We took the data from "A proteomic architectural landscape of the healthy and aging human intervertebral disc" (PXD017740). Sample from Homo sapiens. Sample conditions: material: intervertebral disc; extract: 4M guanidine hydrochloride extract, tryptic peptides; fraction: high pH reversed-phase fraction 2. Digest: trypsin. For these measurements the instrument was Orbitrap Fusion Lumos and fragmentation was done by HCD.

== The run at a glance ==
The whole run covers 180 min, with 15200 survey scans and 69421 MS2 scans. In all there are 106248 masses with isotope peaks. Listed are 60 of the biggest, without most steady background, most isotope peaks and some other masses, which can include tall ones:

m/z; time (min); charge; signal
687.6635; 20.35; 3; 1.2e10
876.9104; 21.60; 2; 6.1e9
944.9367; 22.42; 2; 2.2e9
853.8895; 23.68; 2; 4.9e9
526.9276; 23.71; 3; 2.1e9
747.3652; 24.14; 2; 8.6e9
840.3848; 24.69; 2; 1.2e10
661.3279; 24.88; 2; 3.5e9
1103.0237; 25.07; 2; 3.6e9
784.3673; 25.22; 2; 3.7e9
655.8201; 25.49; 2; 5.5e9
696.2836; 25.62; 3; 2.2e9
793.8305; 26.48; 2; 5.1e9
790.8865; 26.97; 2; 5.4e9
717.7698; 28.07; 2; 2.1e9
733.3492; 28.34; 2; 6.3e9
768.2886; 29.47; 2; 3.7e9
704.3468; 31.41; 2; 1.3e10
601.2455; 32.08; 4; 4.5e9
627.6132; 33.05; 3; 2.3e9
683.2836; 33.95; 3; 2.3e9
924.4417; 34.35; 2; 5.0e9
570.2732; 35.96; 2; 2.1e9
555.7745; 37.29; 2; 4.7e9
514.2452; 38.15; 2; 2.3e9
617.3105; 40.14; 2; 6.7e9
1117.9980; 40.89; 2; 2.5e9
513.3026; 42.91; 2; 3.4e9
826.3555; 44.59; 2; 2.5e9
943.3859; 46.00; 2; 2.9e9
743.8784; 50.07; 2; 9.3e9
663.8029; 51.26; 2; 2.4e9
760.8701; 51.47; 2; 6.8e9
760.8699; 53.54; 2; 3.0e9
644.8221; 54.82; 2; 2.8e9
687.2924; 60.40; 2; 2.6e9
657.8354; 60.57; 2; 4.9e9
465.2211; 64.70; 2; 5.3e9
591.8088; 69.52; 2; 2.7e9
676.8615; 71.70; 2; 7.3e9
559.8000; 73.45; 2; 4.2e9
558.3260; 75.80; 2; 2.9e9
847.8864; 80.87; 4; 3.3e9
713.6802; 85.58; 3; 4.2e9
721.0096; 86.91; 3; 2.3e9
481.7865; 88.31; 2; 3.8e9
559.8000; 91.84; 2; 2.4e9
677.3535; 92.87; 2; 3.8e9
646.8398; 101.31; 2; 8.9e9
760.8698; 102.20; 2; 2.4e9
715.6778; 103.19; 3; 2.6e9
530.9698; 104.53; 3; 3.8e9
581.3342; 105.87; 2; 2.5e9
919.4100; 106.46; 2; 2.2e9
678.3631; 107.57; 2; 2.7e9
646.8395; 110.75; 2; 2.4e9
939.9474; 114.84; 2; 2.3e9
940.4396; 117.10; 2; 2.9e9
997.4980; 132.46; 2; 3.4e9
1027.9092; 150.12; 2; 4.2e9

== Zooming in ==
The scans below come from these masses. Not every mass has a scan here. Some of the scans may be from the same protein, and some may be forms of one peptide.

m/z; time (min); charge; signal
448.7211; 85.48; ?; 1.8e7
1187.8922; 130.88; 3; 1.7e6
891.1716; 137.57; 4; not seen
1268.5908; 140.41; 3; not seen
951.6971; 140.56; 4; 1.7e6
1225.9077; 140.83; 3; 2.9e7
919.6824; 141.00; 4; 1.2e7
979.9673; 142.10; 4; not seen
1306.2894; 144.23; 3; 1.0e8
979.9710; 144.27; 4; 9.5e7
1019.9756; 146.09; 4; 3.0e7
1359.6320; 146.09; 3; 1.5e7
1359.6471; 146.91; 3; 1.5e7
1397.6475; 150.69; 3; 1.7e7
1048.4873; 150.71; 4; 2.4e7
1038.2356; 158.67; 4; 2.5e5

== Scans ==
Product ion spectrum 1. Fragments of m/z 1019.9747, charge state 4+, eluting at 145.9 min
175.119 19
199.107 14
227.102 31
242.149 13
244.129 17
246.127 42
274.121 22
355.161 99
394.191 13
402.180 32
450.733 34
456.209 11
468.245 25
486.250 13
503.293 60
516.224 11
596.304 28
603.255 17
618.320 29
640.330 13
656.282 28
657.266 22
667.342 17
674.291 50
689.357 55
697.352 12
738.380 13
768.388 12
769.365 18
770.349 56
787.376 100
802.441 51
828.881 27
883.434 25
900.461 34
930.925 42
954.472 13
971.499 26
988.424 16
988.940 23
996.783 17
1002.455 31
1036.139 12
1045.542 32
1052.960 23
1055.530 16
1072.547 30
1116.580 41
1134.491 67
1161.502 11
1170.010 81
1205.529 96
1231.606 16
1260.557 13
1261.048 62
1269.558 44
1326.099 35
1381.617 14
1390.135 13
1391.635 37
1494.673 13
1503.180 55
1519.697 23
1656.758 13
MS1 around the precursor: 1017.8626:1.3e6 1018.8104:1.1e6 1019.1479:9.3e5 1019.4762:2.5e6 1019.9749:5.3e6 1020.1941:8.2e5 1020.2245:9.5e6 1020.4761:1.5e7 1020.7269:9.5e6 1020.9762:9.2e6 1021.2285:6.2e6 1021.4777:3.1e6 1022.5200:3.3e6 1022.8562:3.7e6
Putative peptide: C(cam)LQNSAIIATPEQLQAAYEDGFHQC(cam)DAGWLADQTVR [very high]
Peak identities: 175.119 is y1+, 503.293 is y4+, 618.320 is y5+, 689.357 is y6+, 802.441 is y7+, 1045.542 is y9+, 1116.580 is y10+, 1231.606 is y11+, 1391.635 is y12+, 1519.697 is y13+, 1656.758 is y14+, 828.881 is y14++, 930.925 is y16++, 1052.960 is y18++, 1134.491 is y19++, 1170.010 is y20++, 1205.529 is y21++, 1269.558 is y22++, 1326.099 is y23++, 1390.135 is y24++, 1503.180 is y26++, 1002.455 is y26+++, 1036.139 is y27+++, 274.121 is b2+, 402.180 is b3+, 516.224 is b4+, 603.255 is b5+, 674.291 is b6+, 787.376 is b7+, 900.461 is b8+, 971.499 is b9+, 1072.547 is b10+, 486.250 is y8-NH3++, 1161.502 is y20-NH3++, 1260.557 is y22-H2O++, 1261.048 is y22-NH3++, 1381.617 is y24-NH3++, 1494.673 is y26-NH3++, 656.282 is b6-H2O+, 657.266 is b6-NH3+, 769.365 is b7-H2O+, 770.349 is b7-NH3+, 883.434 is b8-NH3+, 954.472 is b9-NH3+, 246.127 is a2+, 199.107 is internal TP, 227.102 is internal PE, 242.149 is internal LQ, 355.161 is internal PEQ, 456.209 is internal TPEQ, 468.245 is internal PEQL, 596.304 is internal PEQLQ, 667.342 is internal PEQLQA

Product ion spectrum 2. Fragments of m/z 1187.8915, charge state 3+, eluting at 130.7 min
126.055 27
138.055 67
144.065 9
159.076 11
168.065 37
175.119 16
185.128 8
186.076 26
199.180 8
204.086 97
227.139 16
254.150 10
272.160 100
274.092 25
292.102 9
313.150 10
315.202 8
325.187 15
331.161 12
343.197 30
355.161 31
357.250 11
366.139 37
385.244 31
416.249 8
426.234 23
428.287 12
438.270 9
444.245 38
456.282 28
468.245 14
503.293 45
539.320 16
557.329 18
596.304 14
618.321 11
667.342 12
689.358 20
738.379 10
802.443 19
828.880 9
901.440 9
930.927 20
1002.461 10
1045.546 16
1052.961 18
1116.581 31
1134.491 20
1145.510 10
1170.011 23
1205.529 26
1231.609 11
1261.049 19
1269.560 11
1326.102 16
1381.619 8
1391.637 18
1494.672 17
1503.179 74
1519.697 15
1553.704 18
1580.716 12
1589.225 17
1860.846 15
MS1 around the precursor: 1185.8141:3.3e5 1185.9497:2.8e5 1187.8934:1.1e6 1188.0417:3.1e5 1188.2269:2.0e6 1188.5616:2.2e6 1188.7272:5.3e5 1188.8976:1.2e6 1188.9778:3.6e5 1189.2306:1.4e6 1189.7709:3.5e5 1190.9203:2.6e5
Against scan 1, the neutral mass is about 515.22 Da lighter. Recurring here: scan 1's y16++, y18++, y19++, y20++, y21++, y22++, y23++ and y26++. Moved by the same mass: that scan's b6+ to 159.076 (b2+ here), b7+ to 272.160 (b3+ here), b8+ to 385.244 (b4+ here), b9+ to 456.282 (b5+ here), b10+ to 557.329 (b6+ here).
Putative peptide: SAIIATPEQLQAAYEDGFHQC(cam)DAGWLADQTVR [very high]
Peak identities: 175.119 is y1+, 503.293 is y4+, 618.321 is y5+, 689.358 is y6+, 802.443 is y7+, 1045.546 is y9+, 1116.581 is y10+, 1231.609 is y11+, 1391.637 is y12+, 1519.697 is y13+, 828.880 is y14++, 1860.846 is y16+, 930.927 is y16++, 1052.961 is y18++, 1134.491 is y19++, 1170.011 is y20++, 1205.529 is y21++, 1269.560 is y22++, 1326.102 is y23++, 1503.179 is y26++, 1553.704 is y27++, 1589.225 is y28++, 159.076 is b2+, 272.160 is b3+, 385.244 is b4+, 456.282 is b5+, 557.329 is b6+, 1261.049 is y22-NH3++, 1381.619 is y24-NH3++, 1494.672 is y26-NH3++, 1580.716 is y28-NH3++, 254.150 is b3-H2O+, 438.270 is b5-H2O+, 539.320 is b6-H2O+, 357.250 is a4+, 428.287 is a5+, 185.128 is internal AI, 355.161 is internal PEQ, 468.245 is internal PEQL, 596.304 is internal PEQLQ, 667.342 is internal PEQLQA

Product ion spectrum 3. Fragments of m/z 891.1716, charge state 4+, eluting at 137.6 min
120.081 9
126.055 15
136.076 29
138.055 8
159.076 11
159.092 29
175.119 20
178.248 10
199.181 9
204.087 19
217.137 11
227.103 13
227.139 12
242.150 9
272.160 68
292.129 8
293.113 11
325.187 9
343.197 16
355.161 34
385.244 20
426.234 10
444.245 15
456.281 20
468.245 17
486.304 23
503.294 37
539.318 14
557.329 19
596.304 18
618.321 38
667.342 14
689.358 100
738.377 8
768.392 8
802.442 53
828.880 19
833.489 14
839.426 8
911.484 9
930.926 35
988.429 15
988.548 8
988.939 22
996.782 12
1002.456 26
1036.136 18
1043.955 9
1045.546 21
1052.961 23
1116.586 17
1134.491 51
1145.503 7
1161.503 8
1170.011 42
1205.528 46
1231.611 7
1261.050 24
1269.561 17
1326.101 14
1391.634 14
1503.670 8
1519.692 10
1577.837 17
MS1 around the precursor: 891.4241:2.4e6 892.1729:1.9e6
The same neutral mass as scan 2, at another charge, but 7 min later. The peaks in common include that scan's y14++, y16++, y18++, y19++, y20++, y21++, y22++ and y23++.
Putative peptide: SAIIATPEQLQAAYEDGFHQC(cam)DAGWLADQTVR [very high]
Peak identities: 175.119 is y1+, 503.294 is y4+, 618.321 is y5+, 689.358 is y6+, 802.442 is y7+, 1045.546 is y9+, 1116.586 is y10+, 1231.611 is y11+, 1391.634 is y12+, 1519.692 is y13+, 828.880 is y14++, 930.926 is y16++, 1052.961 is y18++, 1134.491 is y19++, 1170.011 is y20++, 1205.528 is y21++, 1269.561 is y22++, 1326.101 is y23++, 1002.456 is y26+++, 1036.136 is y27+++, 159.076 is b2+, 272.160 is b3+, 385.244 is b4+, 456.281 is b5+, 557.329 is b6+, 911.484 is b9+, 1043.955 is y18-H2O++, 1161.503 is y20-NH3++, 1261.050 is y22-NH3++, 539.318 is b6-H2O+, 227.103 is internal PE, 242.150 is internal QL, 293.113 is internal YE, 355.161 is internal PEQ, 468.245 is internal PEQL, 596.304 is internal PEQLQ, 667.342 is internal PEQLQA, 120.081 is Imm-F, 136.076 is Imm-Y, 159.092 is Imm-W

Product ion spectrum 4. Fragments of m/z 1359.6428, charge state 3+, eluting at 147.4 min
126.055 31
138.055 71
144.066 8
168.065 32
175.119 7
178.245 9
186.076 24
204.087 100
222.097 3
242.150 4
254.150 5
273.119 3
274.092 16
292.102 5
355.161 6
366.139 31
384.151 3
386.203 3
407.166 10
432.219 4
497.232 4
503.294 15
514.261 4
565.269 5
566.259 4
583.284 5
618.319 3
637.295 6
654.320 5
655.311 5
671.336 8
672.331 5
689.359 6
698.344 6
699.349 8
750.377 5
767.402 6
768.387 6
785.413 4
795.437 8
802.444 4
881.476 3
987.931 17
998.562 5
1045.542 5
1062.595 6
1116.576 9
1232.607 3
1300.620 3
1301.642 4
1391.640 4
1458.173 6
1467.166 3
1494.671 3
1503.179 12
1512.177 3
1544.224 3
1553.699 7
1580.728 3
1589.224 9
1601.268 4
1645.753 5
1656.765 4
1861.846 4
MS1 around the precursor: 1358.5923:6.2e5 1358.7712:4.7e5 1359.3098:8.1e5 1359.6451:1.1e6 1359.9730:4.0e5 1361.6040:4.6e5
Same neutral mass as scan 1, at another charge. Shared peaks include scan 1's y5+, y6+, y7+, y9+, y10+, y12+, y14+ and y26++.
Putative peptide: C(cam)LQNSAIIATPEQLQAAYEDGFHQC(cam)DAGWLADQTVR [high]
Peak identities: 175.119 is y1+, 503.294 is y4+, 618.319 is y5+, 689.359 is y6+, 802.444 is y7+, 1045.542 is y9+, 1116.576 is y10+, 1391.640 is y12+, 1656.765 is y14+, 1503.179 is y26++, 1553.699 is y27++, 1589.224 is y28++, 1645.753 is y29++, 672.331 is y6-NH3+, 785.413 is y7-NH3+, 1494.671 is y26-NH3++, 1580.728 is y28-NH3++

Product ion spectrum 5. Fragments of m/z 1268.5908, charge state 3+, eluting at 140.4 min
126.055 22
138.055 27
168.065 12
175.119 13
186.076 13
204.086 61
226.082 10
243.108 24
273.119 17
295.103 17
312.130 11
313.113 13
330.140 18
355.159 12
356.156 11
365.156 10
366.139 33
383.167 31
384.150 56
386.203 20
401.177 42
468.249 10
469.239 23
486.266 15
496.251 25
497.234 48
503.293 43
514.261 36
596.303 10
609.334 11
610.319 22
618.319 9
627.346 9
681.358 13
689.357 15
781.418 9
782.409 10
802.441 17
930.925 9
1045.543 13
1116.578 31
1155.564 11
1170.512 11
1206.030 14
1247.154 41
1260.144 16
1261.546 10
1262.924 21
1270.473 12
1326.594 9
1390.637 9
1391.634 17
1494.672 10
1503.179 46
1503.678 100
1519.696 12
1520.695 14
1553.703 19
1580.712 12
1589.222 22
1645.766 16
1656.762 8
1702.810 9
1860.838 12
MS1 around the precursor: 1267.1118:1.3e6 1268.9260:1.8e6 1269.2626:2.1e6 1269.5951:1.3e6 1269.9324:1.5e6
Compared with scan 3, the neutral mass is about 242.09 Da heavier. Recurring here: that scan's y5+, y6+, y7+, y9+, y10+, y12+, y13+ and y16++. Shifted by that mass: that scan's b2+ to 401.177 (b4+ here), b3+ to 514.261 (b5+ here), b4+ to 627.346 (b6+ here).
Putative peptide: QNSAIIATPEQLQAAYEDGFHQC(cam)DAGWLADQTVR [very high]
Peak identities: 175.119 is y1+, 503.293 is y4+, 618.319 is y5+, 689.357 is y6+, 802.441 is y7+, 1045.543 is y9+, 1116.578 is y10+, 1391.634 is y12+, 1519.696 is y13+, 1656.762 is y14+, 1860.838 is y16+, 930.925 is y16++, 1503.179 is y26++, 1553.703 is y27++, 1589.222 is y28++, 1645.766 is y29++, 243.108 is b2+, 330.140 is b3+, 401.177 is b4+, 514.261 is b5+, 627.346 is b6+, 486.266 is y4-NH3+, 1494.672 is y26-NH3++, 1580.712 is y28-NH3++, 226.082 is b2-NH3+, 312.130 is b3-H2O+, 313.113 is b3-NH3+, 383.167 is b4-H2O+, 384.150 is b4-NH3+, 496.251 is b5-H2O+, 497.234 is b5-NH3+, 609.334 is b6-H2O+, 610.319 is b6-NH3+, 681.358 is b7-NH3+, 781.418 is b8-H2O+, 782.409 is b8-NH3+, 1262.924 is parent-NH3+++, 273.119 is internal NSA, 355.159 is internal PEQ, 386.203 is internal NSAI, 596.303 is internal PEQLQ, 1503.678 is y26++ isotope, 1520.695 is y13+ isotope

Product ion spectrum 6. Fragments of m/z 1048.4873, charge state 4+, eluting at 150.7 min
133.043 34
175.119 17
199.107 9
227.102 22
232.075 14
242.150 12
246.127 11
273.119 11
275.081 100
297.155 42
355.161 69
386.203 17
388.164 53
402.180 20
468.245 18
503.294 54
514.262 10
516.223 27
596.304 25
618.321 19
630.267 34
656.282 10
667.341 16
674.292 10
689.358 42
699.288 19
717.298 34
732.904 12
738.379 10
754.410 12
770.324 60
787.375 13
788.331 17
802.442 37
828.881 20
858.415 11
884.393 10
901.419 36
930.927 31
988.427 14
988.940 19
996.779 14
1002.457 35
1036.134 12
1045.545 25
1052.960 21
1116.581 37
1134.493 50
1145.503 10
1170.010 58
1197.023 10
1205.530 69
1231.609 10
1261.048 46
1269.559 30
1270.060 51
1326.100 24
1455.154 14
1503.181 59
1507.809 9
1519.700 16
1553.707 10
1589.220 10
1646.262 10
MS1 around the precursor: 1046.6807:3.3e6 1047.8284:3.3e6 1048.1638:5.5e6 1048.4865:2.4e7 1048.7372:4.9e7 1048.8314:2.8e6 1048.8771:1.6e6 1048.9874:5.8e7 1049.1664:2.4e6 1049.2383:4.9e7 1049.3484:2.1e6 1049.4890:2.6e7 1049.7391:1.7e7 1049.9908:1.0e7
Against scan 4, the neutral mass is about 114.01 Da heavier. Shared peaks include scan 4's y5+, y6+, y7+, y9+, y10+, y26++, y27++ and y28++.
Putative peptide: (carb)-AC(cam)LQNSAIIATPEQLQAAYEDGFHQC(cam)DAGWLADQTVR [high]
Peak identities: 175.119 is y1+, 503.294 is y4+, 618.321 is y5+, 689.358 is y6+, 802.442 is y7+, 1045.545 is y9+, 1116.581 is y10+, 1231.609 is y11+, 1519.700 is y13+, 828.881 is y14++, 930.927 is y16++, 1052.960 is y18++, 1134.493 is y19++, 1170.010 is y20++, 1205.530 is y21++, 1269.559 is y22++, 1326.100 is y23++, 1503.181 is y26++, 1002.457 is y26+++, 1553.707 is y27++, 1036.134 is y27+++, 1589.220 is y28++, 275.081 is b2+, 388.164 is b3+, 516.223 is b4+, 630.267 is b5+, 717.298 is b6+, 788.331 is b7+, 901.419 is b8+, 1197.023 is y21-NH3++, 1261.048 is y22-NH3++, 699.288 is b6-H2O+, 770.324 is b7-H2O+, 199.107 is internal TP, 227.102 is internal PE, 242.150 is internal LQ, 273.119 is internal NSA, 355.161 is internal PEQ, 386.203 is internal NSAI, 402.180 is internal C(cam)LQ, 468.245 is internal PEQL, 596.304 is internal PEQLQ, 667.341 is internal PEQLQA, 133.043 is Imm-C(cam), 1270.060 is y22++ isotope

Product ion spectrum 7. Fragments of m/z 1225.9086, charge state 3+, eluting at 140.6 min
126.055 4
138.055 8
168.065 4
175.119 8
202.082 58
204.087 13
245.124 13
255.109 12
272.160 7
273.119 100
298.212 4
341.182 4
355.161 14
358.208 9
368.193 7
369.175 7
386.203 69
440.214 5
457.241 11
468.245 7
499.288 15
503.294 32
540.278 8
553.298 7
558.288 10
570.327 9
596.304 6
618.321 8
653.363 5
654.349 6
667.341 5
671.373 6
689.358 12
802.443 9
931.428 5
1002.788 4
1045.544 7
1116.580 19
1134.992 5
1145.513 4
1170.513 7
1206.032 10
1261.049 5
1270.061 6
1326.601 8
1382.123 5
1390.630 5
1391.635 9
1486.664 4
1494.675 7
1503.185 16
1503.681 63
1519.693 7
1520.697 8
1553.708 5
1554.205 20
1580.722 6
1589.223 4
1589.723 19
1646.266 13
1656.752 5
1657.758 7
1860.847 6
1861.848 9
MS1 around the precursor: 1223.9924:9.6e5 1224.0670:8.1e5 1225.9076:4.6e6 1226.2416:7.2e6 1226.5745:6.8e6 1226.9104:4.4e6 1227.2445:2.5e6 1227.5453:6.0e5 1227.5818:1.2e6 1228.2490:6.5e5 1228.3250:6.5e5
Against scan 3, this peptide measures about 114.05 Da heavier. The peaks in common include scan 3's y4+, y5+, y6+, y7+, y9+, y10+, y12+ and y13+. Shifted by that mass: that scan's b2+ to 273.119 (b3+ here), b3+ to 386.203 (b4+ here), b4+ to 499.288 (b5+ here), b5+ to 570.327 (b6+ here), b6+ to 671.373 (b7+ here).
Putative peptide: NSAIIATPEQLQAAYEDGFHQC(cam)DAGWLADQTVR [very high]
Peak identities: 175.119 is y1+, 503.294 is y4+, 618.321 is y5+, 689.358 is y6+, 802.443 is y7+, 1045.544 is y9+, 1116.580 is y10+, 1391.635 is y12+, 1519.693 is y13+, 1656.752 is y14+, 1860.847 is y16+, 1503.185 is y26++, 1553.708 is y27++, 1589.223 is y28++, 202.082 is b2+, 273.119 is b3+, 386.203 is b4+, 499.288 is b5+, 570.327 is b6+, 671.373 is b7+, 358.208 is y3-NH3+, 1261.049 is y22-NH3++, 1494.675 is y26-NH3++, 255.109 is b3-H2O+, 368.193 is b4-H2O+, 369.175 is b4-NH3+, 553.298 is b6-NH3+, 653.363 is b7-H2O+, 654.349 is b7-NH3+, 1520.697 is b28-H2O++, 245.124 is a3+, 272.160 is internal SAI, 298.212 is internal AII, 355.161 is internal PEQ, 468.245 is internal PEQL, 596.304 is internal PEQLQ, 667.341 is internal PEQLQA, 1657.758 is y14+ isotope, 1861.848 is y16+ isotope

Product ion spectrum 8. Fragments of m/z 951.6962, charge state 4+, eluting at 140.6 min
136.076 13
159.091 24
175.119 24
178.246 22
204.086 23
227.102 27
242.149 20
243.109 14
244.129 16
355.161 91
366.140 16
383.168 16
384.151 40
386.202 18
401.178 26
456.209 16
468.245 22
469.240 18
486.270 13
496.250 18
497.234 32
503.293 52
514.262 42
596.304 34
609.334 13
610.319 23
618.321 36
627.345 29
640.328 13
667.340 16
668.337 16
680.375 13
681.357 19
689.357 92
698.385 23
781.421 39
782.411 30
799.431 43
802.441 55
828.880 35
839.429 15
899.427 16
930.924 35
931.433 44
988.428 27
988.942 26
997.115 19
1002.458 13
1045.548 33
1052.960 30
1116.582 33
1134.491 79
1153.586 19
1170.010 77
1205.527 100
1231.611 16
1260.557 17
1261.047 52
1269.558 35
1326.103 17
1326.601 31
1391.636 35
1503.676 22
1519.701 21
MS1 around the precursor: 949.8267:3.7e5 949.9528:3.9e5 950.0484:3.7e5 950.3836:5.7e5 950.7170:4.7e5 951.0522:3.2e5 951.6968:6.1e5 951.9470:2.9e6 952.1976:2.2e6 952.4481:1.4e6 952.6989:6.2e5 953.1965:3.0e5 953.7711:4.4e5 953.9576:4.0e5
The same neutral mass as scan 5, at another charge and at about the same time. The peaks in common include that scan's y5+, y6+, y7+, y9+, y10+, y12+, y13+ and y16++.
Putative peptide: QNSAIIATPEQLQAAYEDGFHQC(cam)DAGWLADQTVR [very high]
Peak identities: 175.119 is y1+, 503.293 is y4+, 618.321 is y5+, 689.357 is y6+, 802.441 is y7+, 1045.548 is y9+, 1116.582 is y10+, 1231.611 is y11+, 1391.636 is y12+, 1519.701 is y13+, 828.880 is y14++, 930.924 is y16++, 1052.960 is y18++, 1134.491 is y19++, 1170.010 is y20++, 1205.527 is y21++, 1269.558 is y22++, 1326.103 is y23++, 1002.458 is y26+++, 243.109 is b2+, 401.178 is b4+, 514.262 is b5+, 627.345 is b6+, 698.385 is b7+, 799.431 is b8+, 1153.586 is b11+, 486.270 is y4-NH3+, 1260.557 is y22-H2O++, 1261.047 is y22-NH3++, 383.168 is b4-H2O+, 384.151 is b4-NH3+, 496.250 is b5-H2O+, 497.234 is b5-NH3+, 609.334 is b6-H2O+, 610.319 is b6-NH3+, 680.375 is b7-H2O+, 681.357 is b7-NH3+, 781.421 is b8-H2O+, 782.411 is b8-NH3+, 227.102 is internal PE, 242.149 is internal QL, 355.161 is internal PEQ, 386.202 is internal NSAI, 456.209 is internal TPEQ, 468.245 is internal PEQL, 596.304 is internal PEQLQ, 667.340 is internal PEQLQA, 136.076 is Imm-Y, 159.091 is Imm-W, 931.433 is y16++ isotope, 1326.601 is y23++ isotope

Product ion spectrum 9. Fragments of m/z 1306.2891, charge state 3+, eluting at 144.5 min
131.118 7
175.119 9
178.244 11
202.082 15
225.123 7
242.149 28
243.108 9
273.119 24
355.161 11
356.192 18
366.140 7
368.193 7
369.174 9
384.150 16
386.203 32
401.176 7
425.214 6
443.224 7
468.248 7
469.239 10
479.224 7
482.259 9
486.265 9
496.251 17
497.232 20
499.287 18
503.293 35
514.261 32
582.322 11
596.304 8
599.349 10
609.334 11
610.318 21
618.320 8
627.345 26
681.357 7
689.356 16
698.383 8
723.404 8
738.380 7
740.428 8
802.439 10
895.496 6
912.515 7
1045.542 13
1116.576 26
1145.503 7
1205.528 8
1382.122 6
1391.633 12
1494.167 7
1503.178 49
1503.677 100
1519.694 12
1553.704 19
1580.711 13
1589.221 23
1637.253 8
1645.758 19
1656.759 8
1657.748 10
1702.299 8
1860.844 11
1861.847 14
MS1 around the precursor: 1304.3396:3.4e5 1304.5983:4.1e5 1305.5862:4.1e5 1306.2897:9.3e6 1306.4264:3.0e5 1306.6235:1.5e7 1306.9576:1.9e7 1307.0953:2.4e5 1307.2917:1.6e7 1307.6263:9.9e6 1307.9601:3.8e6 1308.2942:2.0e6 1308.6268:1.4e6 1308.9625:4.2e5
Relative to scan 8, the neutral mass is about 113.09 Da heavier. Shared peaks include that scan's y5+, y6+, y7+, y9+, y10+, y12+, y13+ and y21++. Moved by the same mass: that scan's b2+ to 356.192 (b3+ here), b4+ to 514.261 (b5+ here), b5+ to 627.345 (b6+ here), b6+ to 740.428 (b7+ here), b8+ to 912.515 (b9+ here).
Putative peptide: LQNSAIIATPEQLQAAYEDGFHQC(cam)DAGWLADQTVR [very high]
Peak identities: 175.119 is y1+, 503.293 is y4+, 618.320 is y5+, 689.356 is y6+, 802.439 is y7+, 1045.542 is y9+, 1116.576 is y10+, 1391.633 is y12+, 1519.694 is y13+, 1656.759 is y14+, 1860.844 is y16+, 1205.528 is y21++, 1503.178 is y26++, 1553.704 is y27++, 1589.221 is y28++, 1645.758 is y29++, 1702.299 is y30++, 242.149 is b2+, 356.192 is b3+, 443.224 is b4+, 514.261 is b5+, 627.345 is b6+, 740.428 is b7+, 912.515 is b9+, 486.265 is y4-NH3+, 1494.167 is y26-H2O++, 1580.711 is y28-NH3++, 1637.253 is y29-NH3++, 225.123 is b2-NH3+, 425.214 is b4-H2O+, 496.251 is b5-H2O+, 497.232 is b5-NH3+, 609.334 is b6-H2O+, 610.318 is b6-NH3+, 723.404 is b7-NH3+, 599.349 is a6+, 202.082 is internal NS, 243.108 is internal QN, 273.119 is internal NSA, 355.161 is internal PEQ, 386.203 is internal NSAI, 401.176 is internal QNSA, 468.248 is internal PEQL, 596.304 is internal PEQLQ, 1503.677 is y26++ isotope, 1657.748 is y14+ isotope, 1861.847 is y16+ isotope

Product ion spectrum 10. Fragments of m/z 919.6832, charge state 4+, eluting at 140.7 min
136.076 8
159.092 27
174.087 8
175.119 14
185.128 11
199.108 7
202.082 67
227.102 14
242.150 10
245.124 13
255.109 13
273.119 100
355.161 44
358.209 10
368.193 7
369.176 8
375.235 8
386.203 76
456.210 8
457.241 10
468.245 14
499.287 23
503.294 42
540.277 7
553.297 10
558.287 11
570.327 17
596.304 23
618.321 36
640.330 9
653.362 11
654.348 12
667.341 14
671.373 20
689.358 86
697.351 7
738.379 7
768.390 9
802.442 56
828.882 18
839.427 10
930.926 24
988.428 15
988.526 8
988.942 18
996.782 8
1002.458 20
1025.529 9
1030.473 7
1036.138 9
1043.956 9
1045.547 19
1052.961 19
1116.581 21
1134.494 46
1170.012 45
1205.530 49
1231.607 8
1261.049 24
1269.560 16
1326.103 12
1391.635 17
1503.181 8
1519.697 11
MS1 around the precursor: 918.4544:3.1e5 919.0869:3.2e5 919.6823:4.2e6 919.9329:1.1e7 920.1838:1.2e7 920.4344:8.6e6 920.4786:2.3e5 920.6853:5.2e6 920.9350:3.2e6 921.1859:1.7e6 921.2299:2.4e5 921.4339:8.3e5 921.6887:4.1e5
Same neutral mass as scan 7, at another charge and at about the same time. Recurring here: that scan's y5+, y6+, y7+, y9+, y10+, y12+, y13+ and y26++.
Putative peptide: NSAIIATPEQLQAAYEDGFHQC(cam)DAGWLADQTVR [very high]
Peak identities: 175.119 is y1+, 375.235 is y3+, 503.294 is y4+, 618.321 is y5+, 689.358 is y6+, 802.442 is y7+, 988.526 is y8+, 1045.547 is y9+, 1116.581 is y10+, 1231.607 is y11+, 1391.635 is y12+, 1519.697 is y13+, 828.882 is y14++, 930.926 is y16++, 1052.961 is y18++, 1134.494 is y19++, 1170.012 is y20++, 1205.530 is y21++, 1269.560 is y22++, 1326.103 is y23++, 1503.181 is y26++, 1002.458 is y26+++, 1036.138 is y27+++, 202.082 is b2+, 273.119 is b3+, 386.203 is b4+, 499.287 is b5+, 570.327 is b6+, 671.373 is b7+, 1025.529 is b10+, 358.209 is y3-NH3+, 1043.956 is y18-H2O++, 1261.049 is y22-NH3++, 255.109 is b3-H2O+, 368.193 is b4-H2O+, 369.176 is b4-NH3+, 553.297 is b6-NH3+, 653.362 is b7-H2O+, 654.348 is b7-NH3+, 174.087 is a2+, 245.124 is a3+, 185.128 is internal AI, 199.108 is internal TP, 227.102 is internal PE, 242.150 is internal QL, 355.161 is internal PEQ, 456.210 is internal TPEQ, 468.245 is internal PEQL, 596.304 is internal PEQLQ, 667.341 is internal PEQLQA, 136.076 is Imm-Y, 159.092 is Imm-W

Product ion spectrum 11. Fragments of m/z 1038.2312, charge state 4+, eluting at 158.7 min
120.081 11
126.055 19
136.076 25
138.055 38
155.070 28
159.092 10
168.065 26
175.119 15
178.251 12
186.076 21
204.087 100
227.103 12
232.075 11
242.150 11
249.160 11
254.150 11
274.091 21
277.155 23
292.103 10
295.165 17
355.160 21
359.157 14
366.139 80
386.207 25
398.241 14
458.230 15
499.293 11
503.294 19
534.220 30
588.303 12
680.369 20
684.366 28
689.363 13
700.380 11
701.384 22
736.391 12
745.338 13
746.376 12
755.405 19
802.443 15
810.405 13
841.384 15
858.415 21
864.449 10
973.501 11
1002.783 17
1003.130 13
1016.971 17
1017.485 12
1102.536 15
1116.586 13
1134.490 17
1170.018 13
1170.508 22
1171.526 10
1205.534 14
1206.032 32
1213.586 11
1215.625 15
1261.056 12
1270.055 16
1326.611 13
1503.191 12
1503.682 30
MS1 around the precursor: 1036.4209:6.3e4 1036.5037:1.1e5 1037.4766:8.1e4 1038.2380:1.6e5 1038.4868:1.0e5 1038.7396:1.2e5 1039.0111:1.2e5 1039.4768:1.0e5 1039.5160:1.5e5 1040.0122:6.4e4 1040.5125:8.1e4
Putative peptide: AC(cam)LQNSAIIATPEQLQ(deam)AAYEDGFHQC(cam)DAGWLADQTVR as its M+1 isotope [high]
Peak identities: 175.119 is y1+, 503.294 is y4+, 689.363 is y6+, 802.443 is y7+, 1116.586 is y10+, 1134.490 is y19++, 1170.018 is y20++, 1205.534 is y21++, 1270.055 is y22++, 1326.611 is y23++, 1503.682 is y26++, 1002.783 is y26+++, 232.075 is b2+, 745.338 is b7+, 858.415 is b8+, 1213.586 is y11-H2O+, 1261.056 is y22-H2O++, 841.384 is b8-NH3+, 355.160 is internal PEQ, 386.207 is internal NSAI, 120.081 is Imm-F, 136.076 is Imm-Y, 159.092 is Imm-W, 1206.032 is y21++ isotope

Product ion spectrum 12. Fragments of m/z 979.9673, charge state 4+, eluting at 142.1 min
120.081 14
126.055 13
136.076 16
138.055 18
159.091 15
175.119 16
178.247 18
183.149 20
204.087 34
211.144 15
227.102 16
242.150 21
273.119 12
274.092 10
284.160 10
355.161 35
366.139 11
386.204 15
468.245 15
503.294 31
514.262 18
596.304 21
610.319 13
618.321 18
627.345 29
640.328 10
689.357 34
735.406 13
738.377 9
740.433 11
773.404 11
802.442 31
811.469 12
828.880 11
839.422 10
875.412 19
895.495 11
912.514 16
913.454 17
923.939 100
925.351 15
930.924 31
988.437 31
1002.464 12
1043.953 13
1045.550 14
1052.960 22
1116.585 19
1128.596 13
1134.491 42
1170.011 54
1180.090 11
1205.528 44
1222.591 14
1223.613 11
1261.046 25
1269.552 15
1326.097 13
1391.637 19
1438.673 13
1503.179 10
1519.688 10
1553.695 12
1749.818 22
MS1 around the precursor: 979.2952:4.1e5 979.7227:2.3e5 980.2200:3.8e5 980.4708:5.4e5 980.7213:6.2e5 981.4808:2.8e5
Same neutral mass as scan 9, at another charge, but 2 min earlier. The peaks in common include that scan's y7+, y9+, y10+, y12+, y13+, y21++, y26++ and y27++.
Putative peptide: LQNSAIIATPEQLQAAYEDGFHQC(cam)DAGWLADQTVR [very high]
Peak identities: 175.119 is y1+, 503.294 is y4+, 618.321 is y5+, 689.357 is y6+, 802.442 is y7+, 1045.550 is y9+, 1116.585 is y10+, 1391.637 is y12+, 1519.688 is y13+, 828.880 is y14++, 930.924 is y16++, 988.437 is y17++, 1052.960 is y18++, 1134.491 is y19++, 1170.011 is y20++, 1205.528 is y21++, 1269.552 is y22++, 1326.097 is y23++, 1503.179 is y26++, 1553.695 is y27++, 242.150 is b2+, 514.262 is b5+, 627.345 is b6+, 740.433 is b7+, 811.469 is b8+, 912.514 is b9+, 1043.953 is y18-H2O++, 1261.046 is y22-NH3++, 610.319 is b6-NH3+, 895.495 is b9-NH3+, 227.102 is internal PE, 273.119 is internal NSA, 355.161 is internal PEQ, 386.204 is internal NSAI, 468.245 is internal PEQL, 596.304 is internal PEQLQ, 120.081 is Imm-F, 136.076 is Imm-Y, 159.091 is Imm-W

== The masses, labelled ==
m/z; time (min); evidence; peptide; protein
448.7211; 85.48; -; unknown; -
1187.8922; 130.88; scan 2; SAIIATPEQLQAAYEDGFHQC(cam)DAGWLADQTVR; ACAN
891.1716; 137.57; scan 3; SAIIATPEQLQAAYEDGFHQC(cam)DAGWLADQTVR; ACAN
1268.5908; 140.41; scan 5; QNSAIIATPEQLQAAYEDGFHQC(cam)DAGWLADQTVR; ACAN
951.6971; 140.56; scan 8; QNSAIIATPEQLQAAYEDGFHQC(cam)DAGWLADQTVR; ACAN
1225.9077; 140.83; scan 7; NSAIIATPEQLQAAYEDGFHQC(cam)DAGWLADQTVR; ACAN
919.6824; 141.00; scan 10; NSAIIATPEQLQAAYEDGFHQC(cam)DAGWLADQTVR; ACAN
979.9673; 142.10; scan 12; LQNSAIIATPEQLQAAYEDGFHQC(cam)DAGWLADQTVR; ACAN
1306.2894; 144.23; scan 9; LQNSAIIATPEQLQAAYEDGFHQC(cam)DAGWLADQTVR; ACAN
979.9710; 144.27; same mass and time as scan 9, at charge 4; LQNSAIIATPEQLQAAYEDGFHQC(cam)DAGWLADQTVR; ACAN
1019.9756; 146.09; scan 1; C(cam)LQNSAIIATPEQLQAAYEDGFHQC(cam)DAGWLADQTVR; ACAN
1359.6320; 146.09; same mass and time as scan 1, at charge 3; C(cam)LQNSAIIATPEQLQAAYEDGFHQC(cam)DAGWLADQTVR; ACAN
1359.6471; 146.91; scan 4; C(cam)LQNSAIIATPEQLQAAYEDGFHQC(cam)DAGWLADQTVR; ACAN
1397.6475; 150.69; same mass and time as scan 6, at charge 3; (carb)-AC(cam)LQNSAIIATPEQLQAAYEDGFHQC(cam)DAGWLADQTVR; ACAN
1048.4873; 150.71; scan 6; (carb)-AC(cam)LQNSAIIATPEQLQAAYEDGFHQC(cam)DAGWLADQTVR; ACAN
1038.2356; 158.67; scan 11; AC(cam)LQNSAIIATPEQLQ(deam)AAYEDGFHQC(cam)DAGWLADQTVR as its M+1 isotope; ACAN

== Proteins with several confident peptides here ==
- Scans 1, 2, 3, 4, 5, 6, 7, 8, 9, 10, 11 and 12: 6 peptides of Aggrecan core protein (ACAN, P16112). These scans cover residues 174-210 of its 2530 residues.